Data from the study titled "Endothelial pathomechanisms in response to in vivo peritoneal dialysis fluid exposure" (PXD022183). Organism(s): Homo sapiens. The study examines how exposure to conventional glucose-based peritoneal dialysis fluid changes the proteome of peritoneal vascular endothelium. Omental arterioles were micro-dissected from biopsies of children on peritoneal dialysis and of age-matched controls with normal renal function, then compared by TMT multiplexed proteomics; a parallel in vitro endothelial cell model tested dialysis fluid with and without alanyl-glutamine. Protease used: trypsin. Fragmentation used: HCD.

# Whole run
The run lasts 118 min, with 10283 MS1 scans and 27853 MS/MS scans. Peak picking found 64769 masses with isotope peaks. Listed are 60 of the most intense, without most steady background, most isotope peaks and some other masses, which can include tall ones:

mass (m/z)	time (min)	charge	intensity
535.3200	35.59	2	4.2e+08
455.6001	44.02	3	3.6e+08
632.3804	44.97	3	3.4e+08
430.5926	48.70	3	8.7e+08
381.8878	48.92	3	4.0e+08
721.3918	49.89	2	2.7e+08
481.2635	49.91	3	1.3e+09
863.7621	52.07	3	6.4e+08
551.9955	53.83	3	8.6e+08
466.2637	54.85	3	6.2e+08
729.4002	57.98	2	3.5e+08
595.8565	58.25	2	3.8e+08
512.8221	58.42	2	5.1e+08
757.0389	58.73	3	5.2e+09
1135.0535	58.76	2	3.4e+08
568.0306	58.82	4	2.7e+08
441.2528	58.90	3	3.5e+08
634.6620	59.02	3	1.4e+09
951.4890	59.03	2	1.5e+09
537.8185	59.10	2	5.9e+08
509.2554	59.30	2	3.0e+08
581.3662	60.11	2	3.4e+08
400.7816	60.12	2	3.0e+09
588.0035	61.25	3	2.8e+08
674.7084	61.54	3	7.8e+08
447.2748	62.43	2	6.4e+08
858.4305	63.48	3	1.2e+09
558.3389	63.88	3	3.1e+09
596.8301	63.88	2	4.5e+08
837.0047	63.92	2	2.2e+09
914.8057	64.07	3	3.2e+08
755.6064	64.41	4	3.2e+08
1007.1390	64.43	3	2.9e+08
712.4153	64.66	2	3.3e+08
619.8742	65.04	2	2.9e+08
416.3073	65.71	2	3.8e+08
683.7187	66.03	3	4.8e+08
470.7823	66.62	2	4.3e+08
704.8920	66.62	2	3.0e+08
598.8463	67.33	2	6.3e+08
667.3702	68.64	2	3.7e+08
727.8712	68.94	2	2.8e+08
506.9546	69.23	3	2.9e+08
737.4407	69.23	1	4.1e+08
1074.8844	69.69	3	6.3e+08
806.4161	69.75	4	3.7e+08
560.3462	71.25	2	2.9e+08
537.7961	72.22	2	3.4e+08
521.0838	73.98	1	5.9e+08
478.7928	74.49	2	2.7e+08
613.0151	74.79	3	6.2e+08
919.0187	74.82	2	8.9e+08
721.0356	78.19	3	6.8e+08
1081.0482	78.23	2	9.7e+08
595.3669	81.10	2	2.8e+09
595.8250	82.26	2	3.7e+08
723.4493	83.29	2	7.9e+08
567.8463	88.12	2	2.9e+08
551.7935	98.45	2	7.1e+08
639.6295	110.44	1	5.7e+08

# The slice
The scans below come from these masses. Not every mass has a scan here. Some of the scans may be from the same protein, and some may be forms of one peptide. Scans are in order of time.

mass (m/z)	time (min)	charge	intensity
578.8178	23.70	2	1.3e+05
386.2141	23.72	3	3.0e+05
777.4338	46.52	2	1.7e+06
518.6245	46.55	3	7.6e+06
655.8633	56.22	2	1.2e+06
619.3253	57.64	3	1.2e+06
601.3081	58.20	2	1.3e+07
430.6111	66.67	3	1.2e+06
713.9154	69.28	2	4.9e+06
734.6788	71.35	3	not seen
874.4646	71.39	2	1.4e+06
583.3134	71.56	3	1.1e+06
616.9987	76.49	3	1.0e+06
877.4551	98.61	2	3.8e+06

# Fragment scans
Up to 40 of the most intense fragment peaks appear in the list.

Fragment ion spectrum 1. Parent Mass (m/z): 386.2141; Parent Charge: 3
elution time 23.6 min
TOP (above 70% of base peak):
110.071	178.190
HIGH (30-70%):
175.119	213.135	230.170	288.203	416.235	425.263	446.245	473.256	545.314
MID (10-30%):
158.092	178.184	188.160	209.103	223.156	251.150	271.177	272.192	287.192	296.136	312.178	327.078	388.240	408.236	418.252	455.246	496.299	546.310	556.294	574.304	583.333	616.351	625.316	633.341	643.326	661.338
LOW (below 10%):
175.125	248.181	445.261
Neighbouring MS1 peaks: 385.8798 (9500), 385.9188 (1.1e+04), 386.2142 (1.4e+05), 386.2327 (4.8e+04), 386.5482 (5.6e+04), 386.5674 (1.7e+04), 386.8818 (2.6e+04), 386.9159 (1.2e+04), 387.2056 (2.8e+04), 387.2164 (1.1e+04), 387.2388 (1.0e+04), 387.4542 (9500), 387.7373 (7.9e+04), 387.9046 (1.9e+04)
Ions assigned: y1 +R at 175.119, y2 +L at 288.203, y3 +H at 425.263, y3(2+) at 213.135, y4 +A at 496.299, y5 +S at 583.333, b1 +(+229.16)-G at 287.192, b2 +E at 416.235, b3 +G at 473.256, b4 +T at 574.304, b5 +S at 661.338, y1-NH3 at 158.092, y2-NH3 at 271.177, y3-NH3 at 408.236, b3-H2O at 455.246, b4-H2O at 556.294, b5-H2O at 643.326, a2 at 388.240, a3 at 445.261, a4 at 546.310, a5 at 633.341, int. AH at 209.103, int. HL-CO at 223.156, int. HL at 251.150, int. SAH at 296.136, immonium H at 110.071, cleaved tag at 230.170
Assignment: (+229.16)-GEGTSAHLR
How sure: 0.99

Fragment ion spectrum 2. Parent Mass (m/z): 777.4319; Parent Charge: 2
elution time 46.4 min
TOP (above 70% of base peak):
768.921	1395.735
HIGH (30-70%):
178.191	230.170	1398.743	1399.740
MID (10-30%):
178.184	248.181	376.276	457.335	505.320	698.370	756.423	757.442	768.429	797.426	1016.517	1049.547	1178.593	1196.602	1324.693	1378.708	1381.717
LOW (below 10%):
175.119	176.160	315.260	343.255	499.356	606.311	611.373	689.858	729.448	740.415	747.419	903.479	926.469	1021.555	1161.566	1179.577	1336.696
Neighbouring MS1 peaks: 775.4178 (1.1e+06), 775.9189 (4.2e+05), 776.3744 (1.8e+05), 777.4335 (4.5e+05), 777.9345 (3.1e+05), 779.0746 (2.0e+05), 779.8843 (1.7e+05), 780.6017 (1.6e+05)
Ions assigned: y1 +K(+229.16) at 376.276, y2 +E at 505.320, y4 +YE at 797.426, y5 +E at 926.469, y7(2+) +RE at 606.311, b1 +(+229.16)-I at 343.255, b2 +R at 499.356, b4 +EE at 757.442, b6 +YE at 1049.547, b7 +E at 1178.593, b3-NH3 at 611.373, b4-NH3 at 740.415, b5-NH3 at 903.479, b7-NH3 at 1161.566, a1 at 315.260, a4 at 729.448, a6 at 1021.555, precursor-H2O(2+) at 768.429, precursor-NH3(2+) at 768.921, cleaved tag at 230.170
Assignment: (+229.16)-IREEYEEK(+229.16)
How sure: 0.99

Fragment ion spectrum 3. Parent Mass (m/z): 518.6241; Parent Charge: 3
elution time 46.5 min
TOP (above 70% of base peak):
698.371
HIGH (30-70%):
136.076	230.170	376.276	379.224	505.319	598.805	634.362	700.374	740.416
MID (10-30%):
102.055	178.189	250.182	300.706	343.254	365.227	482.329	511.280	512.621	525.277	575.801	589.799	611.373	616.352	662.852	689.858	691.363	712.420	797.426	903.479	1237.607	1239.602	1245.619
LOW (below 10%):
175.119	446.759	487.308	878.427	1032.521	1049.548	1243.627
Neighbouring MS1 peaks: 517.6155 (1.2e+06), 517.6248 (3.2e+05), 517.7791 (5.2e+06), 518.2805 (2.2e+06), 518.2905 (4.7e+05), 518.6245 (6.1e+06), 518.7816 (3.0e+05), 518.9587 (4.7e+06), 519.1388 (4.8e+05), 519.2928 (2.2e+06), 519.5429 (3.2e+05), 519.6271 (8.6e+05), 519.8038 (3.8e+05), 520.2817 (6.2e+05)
The same neutral mass as scan 2, in a different charge state and at about the same time. Shared peaks include scan 2's b1, b6, y1, y2 and y4.
Ions assigned: y1 +K(+229.16) at 376.276, y2 +E at 505.319, y3 +E at 634.362, y4 +Y at 797.426, b1 +(+229.16)-I at 343.254, b2(2+) +R at 250.182, b4(2+) +EE at 379.224, b6 +YE at 1049.548, b6(2+) at 525.277, b7(2+) +E at 589.799, y2-H2O at 487.308, y3-H2O at 616.352, b2-NH3 at 482.329, b3-NH3 at 611.373, b4-NH3 at 740.416, b5-NH3 at 903.479, b6-NH3 at 1032.521, precursor-H2O(3+) at 512.621, immonium E at 102.055, immonium Y at 136.076, cleaved tag at 230.170
Assignment: (+229.16)-IREEYEEK(+229.16)
How sure: 0.99

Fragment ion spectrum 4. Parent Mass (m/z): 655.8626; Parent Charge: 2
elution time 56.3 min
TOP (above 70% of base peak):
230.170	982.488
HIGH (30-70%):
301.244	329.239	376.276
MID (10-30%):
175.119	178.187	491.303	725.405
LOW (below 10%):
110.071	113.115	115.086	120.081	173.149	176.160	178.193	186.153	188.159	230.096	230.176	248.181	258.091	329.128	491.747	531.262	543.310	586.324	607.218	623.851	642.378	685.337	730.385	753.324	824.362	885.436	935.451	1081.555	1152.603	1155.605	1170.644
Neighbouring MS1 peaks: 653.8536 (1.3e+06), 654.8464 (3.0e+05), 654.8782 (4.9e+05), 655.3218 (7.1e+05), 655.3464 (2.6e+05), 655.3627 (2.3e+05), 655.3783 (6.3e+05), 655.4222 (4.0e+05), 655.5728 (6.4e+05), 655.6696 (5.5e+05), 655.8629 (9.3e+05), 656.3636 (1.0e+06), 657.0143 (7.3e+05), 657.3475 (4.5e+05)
Ions assigned: y1 +K(+229.16) at 376.276, y2 +D at 491.303, y4 +AY at 725.405, y5 +C(+57.02) at 885.436, y6 +P at 982.488, y6(2+) at 491.747, b1 +(+229.16)-V at 329.239, b3 +PC(+57.02) at 586.324, b6 +AYD at 935.451, a1 at 301.244, int. PC(+57.02)-CO at 230.096, int. PC(+57.02) at 258.091, int. PC(+57.02)A at 329.128, int. PC(+57.02)AYD at 607.218, cleaved tag at 230.170
Assignment: (+229.16)-VPC(+57.02)AYDK(+229.16)
How sure: 0.95

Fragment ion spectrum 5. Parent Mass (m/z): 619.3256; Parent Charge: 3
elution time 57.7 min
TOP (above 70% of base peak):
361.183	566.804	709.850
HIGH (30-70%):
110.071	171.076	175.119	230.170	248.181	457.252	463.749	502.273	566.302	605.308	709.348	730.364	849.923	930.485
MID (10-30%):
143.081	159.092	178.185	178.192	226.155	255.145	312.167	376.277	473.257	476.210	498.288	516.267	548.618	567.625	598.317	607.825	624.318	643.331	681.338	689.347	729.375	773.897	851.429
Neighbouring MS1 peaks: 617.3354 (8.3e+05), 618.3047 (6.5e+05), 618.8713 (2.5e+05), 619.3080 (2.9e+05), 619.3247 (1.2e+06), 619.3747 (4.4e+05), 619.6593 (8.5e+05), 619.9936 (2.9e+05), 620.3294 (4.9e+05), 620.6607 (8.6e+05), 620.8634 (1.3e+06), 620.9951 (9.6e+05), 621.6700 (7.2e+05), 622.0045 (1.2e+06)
Ions assigned: y1 +R at 175.119, y5 at 457.252, y6 +W at 643.331, y7 +S at 730.364, y9 +SL at 930.485, b7(2+) at 463.749, y2-NH3 at 255.145, y3-NH3 at 312.167, b2-NH3 at 498.288, b10-H2O(2+) at 598.317, immonium W at 159.092, cleaved tag at 230.170
Assignment: (+229.16)-ERPAGADSLSWGAGPR
How sure: 0.90

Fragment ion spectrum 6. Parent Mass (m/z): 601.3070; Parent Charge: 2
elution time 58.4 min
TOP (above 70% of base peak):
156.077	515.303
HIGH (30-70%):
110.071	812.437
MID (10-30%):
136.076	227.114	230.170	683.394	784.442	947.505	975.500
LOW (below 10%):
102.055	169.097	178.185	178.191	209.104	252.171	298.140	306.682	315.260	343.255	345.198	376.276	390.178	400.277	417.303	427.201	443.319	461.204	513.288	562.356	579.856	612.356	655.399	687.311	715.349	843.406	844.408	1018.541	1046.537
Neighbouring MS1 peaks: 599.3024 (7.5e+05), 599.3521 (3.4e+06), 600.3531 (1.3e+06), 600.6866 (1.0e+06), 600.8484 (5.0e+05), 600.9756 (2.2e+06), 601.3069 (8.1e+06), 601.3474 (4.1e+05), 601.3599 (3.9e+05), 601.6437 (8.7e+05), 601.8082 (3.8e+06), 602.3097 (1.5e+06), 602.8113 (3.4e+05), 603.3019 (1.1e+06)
Ions assigned: y1 +H at 156.077, y2 +A at 227.114, y3 +Y at 390.178, y6 +PAE at 687.311, b1 +(+229.16)-L at 343.255, b2 +G at 400.277, b3 +D at 515.303, b4 +P at 612.356, b5 +A at 683.394, b6 +E at 812.437, b7 +Y at 975.500, b8 +A at 1046.537, y2-H2O at 209.104, a1 at 315.260, a5 at 655.399, a6 at 784.442, a7 at 947.505, a8 at 1018.541, int. PA at 169.097, int. PAE at 298.140, int. PAEY at 461.204, immonium E at 102.055, immonium H at 110.071, immonium Y at 136.076, cleaved tag at 230.170
Assignment: (+229.16)-LGDPAEYAH
How sure: 0.99

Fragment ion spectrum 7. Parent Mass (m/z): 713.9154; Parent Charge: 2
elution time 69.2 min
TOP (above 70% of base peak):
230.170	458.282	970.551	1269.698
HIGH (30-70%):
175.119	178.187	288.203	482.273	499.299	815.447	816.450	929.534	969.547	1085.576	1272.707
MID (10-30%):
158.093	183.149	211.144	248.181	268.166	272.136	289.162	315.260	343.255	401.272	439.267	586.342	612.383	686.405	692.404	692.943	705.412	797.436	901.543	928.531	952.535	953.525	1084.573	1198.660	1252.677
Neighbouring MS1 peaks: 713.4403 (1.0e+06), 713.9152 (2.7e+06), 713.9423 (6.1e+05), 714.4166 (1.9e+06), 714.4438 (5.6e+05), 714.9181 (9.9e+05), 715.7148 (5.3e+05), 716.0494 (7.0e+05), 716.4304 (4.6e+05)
Ions assigned: y1 +R at 175.119, y3 +GG at 289.162, y5 +PL at 499.299, y6 +L at 612.383, y9 +QQT at 969.547, y10 +D at 1084.573, b1 +(+229.16)-L at 343.255, b2 +D at 458.282, b3 +Q at 586.342, b5 +QT at 815.447, b6 +L at 928.531, y1-NH3 at 158.093, y3-NH3 at 272.136, y5-NH3 at 482.273, b5-H2O at 797.436, a1 at 315.260, int. LP-CO at 183.149, int. LP at 211.144, int. PLG at 268.166, cleaved tag at 230.170
Assignment: (+229.16)-LDQQTLPLGGR
How sure: 0.99

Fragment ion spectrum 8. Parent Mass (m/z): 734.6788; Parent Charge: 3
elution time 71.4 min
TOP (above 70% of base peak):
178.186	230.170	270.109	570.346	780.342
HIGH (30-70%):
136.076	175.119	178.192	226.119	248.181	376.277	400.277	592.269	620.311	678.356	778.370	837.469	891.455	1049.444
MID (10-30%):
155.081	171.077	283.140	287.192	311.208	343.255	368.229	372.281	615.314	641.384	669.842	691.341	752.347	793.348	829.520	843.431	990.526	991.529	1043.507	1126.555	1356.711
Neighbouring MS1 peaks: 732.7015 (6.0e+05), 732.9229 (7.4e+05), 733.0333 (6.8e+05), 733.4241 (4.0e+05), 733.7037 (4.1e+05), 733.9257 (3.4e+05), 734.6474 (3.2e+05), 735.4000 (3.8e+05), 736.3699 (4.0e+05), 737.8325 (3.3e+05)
Ions assigned: y1 +R at 175.119, y5 at 592.269, y6 +V at 691.341, y7 +S at 778.370, y8 +L at 891.455, y9 +V at 990.526, b4 at 620.311, b5 +C(+57.02) at 780.342, b8 +PGD at 1049.444, a5 at 752.347, int. PGD at 270.109, immonium Y at 136.076, cleaved tag at 230.170, y9 13C at 991.529
Assignment: (+229.16)-DSSTC(+57.02)PGDYVLSVSENSR
How sure: 0.99

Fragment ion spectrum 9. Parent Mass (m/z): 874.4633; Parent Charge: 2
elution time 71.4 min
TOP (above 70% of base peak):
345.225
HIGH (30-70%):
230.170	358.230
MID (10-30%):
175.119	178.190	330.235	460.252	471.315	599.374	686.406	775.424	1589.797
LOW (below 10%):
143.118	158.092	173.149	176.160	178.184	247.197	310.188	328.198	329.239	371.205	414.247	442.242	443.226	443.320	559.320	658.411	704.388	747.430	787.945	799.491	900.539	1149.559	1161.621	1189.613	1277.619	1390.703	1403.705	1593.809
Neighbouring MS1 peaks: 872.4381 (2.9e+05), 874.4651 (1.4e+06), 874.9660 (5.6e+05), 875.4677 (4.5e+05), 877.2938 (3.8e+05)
Ions assigned: y1 +R at 175.119, y3 +GL at 345.225, y4 +D at 460.252, y5 +V at 559.320, y10 at 1149.559, y11 +Q at 1277.619, y12 +I at 1390.703, b1 +(+229.16)-Q at 358.230, b2 +I at 471.315, b3 +Q at 599.374, b4 +S at 686.406, b5 +L at 799.491, b6 +T at 900.539, b8 +C(+57.02)E at 1189.613, b10 +VD at 1403.705, y1-NH3 at 158.092, y3-NH3 at 328.198, y4-H2O at 442.242, y4-NH3 at 443.226, a1 at 330.235, a2 at 443.320, a4 at 658.411, a8 at 1161.621, cleaved tag at 230.170
Assignment: (+229.16)-QIQSLTC(+57.02)EVDGLR
How sure: 0.99

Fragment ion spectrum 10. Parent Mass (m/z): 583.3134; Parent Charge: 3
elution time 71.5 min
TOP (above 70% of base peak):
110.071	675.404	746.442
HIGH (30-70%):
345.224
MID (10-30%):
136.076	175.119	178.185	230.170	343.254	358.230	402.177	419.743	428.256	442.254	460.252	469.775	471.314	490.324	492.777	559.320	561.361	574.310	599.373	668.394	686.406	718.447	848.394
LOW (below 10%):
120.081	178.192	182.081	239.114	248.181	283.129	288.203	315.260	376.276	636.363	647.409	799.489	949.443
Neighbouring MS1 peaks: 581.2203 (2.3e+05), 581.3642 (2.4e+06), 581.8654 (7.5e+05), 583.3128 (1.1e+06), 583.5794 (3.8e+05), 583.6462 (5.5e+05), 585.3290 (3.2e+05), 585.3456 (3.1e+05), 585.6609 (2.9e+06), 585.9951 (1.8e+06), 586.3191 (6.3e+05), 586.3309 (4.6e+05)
Same neutral mass as scan 9, at another charge and at about the same time. Shared peaks include scan 9's b2, b3, b4, b5, y1, y3, y4 and y5.
Ions assigned: y1 +R at 175.119, y2 +L at 288.203, y3 +G at 345.224, y4 +D at 460.252, y5 +V at 559.320, y7 +C(+57.02)E at 848.394, y8 +T at 949.443, b1 +(+229.16)-Q at 358.230, b2 +I at 471.314, b3 +Q at 599.373, b4 +S at 686.406, b5 +L at 799.489, b4-H2O at 668.394, cleaved tag at 230.170
Assignment: (+229.16)-QIQSLTC(+57.02)EVDGLR
How sure: 0.99

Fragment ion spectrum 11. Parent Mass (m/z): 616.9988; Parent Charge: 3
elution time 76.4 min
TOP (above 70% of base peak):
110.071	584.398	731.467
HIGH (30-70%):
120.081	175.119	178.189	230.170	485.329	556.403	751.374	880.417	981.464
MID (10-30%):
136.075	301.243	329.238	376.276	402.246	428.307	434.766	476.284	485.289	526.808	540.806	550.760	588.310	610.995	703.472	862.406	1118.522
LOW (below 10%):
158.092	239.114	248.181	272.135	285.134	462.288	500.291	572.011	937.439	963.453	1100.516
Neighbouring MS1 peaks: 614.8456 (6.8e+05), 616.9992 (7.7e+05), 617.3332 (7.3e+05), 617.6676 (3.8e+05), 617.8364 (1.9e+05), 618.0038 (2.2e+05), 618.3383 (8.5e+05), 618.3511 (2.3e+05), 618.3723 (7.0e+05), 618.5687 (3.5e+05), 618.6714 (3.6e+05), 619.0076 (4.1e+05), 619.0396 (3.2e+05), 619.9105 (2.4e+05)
Ions assigned: y1 +R at 175.119, y3 +LN at 402.246, y5 +GE at 588.310, y6 +Y at 751.374, y7 +E at 880.417, y8 +T at 981.464, y9 +H at 1118.522, b1 +(+229.16)-V at 329.238, b2 +V at 428.307, b3 +G at 485.329, b4 +V at 584.398, b5 +F at 731.467, b6(2+) +H at 434.766, b7(2+) +T at 485.289, y1-NH3 at 158.092, y2-NH3 at 272.135, y7-H2O at 862.406, y8-H2O at 963.453, y9-H2O at 1100.516, y9-H2O(2+) at 550.760, b7-H2O(2+) at 476.284, b8-H2O(2+) at 540.806, a1 at 301.243, a4 at 556.403, a5 at 703.472, precursor-H2O(3+) at 610.995, int. HT at 239.114, int. FH at 285.134, immonium H at 110.071, immonium F at 120.081, immonium Y at 136.075, cleaved tag at 230.170
Assignment: (+229.16)-VVGVFHTEYGELNR
How sure: 0.99

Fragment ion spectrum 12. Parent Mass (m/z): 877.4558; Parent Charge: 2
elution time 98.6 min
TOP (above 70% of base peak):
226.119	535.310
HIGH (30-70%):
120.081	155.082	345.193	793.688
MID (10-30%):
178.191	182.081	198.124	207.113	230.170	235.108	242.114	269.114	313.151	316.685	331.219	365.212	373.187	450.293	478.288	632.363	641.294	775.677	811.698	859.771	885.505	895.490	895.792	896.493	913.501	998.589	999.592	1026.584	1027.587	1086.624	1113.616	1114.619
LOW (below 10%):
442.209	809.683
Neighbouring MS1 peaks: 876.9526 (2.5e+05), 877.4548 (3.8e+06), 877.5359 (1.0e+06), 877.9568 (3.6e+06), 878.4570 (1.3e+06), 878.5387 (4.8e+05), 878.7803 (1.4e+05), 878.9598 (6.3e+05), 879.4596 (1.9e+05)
Ions assigned: y1 +Y at 182.081, y2 +S at 269.114, y6 at 641.294, b1 +(+229.16)-T at 331.219, b2 +F at 478.288, b3 +G at 535.310, b4 +P at 632.363, b7 +PPS at 913.501, b8 +L at 1026.584, b9 +S at 1113.616, b7-H2O at 895.490, a2 at 450.293, a7 at 885.505, a8 at 998.589, int. PGA at 226.119, int. SPG at 242.114, int. SPGA at 313.151, int. PGAF at 373.187, immonium F at 120.081, cleaved tag at 230.170, a8 13C at 999.592, b8 13C at 1027.587, b9 13C at 1114.619
Assignment: (+229.16)-TFGPPPSLSPGAFSY
How sure: 0.99

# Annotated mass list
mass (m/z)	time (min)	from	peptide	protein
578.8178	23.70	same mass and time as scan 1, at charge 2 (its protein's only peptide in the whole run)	(+229.16)-GEGTSAHLR	BST1 (rests on one peptide)
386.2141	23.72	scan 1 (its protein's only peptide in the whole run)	(+229.16)-GEGTSAHLR	BST1 (rests on one peptide)
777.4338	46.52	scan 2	(+229.16)-IREEYEEK(+229.16)	GIMAP4
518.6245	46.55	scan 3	(+229.16)-IREEYEEK(+229.16)	GIMAP4
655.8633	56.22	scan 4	(+229.16)-VPC(+57.02)AYDK(+229.16)	CRKL
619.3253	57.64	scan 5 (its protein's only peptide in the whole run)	(+229.16)-ERPAGADSLSWGAGPR	ABCB6 (rests on one peptide)
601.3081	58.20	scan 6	(+229.16)-LGDPAEYAH	HSD17B10
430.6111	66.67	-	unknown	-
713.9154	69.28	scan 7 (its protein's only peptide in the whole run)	(+229.16)-LDQQTLPLGGR	RBM10 (rests on one peptide)
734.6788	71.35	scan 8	(+229.16)-DSSTC(+57.02)PGDYVLSVSENSR	CRKL
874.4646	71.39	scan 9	(+229.16)-QIQSLTC(+57.02)EVDGLR	PRPH
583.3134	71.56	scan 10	(+229.16)-QIQSLTC(+57.02)EVDGLR	PRPH
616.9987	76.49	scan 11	(+229.16)-VVGVFHTEYGELNR	NIPSNAP3B
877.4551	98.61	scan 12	(+229.16)-TFGPPPSLSPGAFSY	PRPH

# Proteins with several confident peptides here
- Scans 4 and 8: 2 peptides of Crk-like protein (CRKL, P46109). These scans cover residues 40-57 and 247-253 of its 303 residues.
- Scans 9, 10 and 12: 2 peptides of Peripherin (PRPH, P41219). These scans cover residues 20-34 and 318-330 of its 470 residues.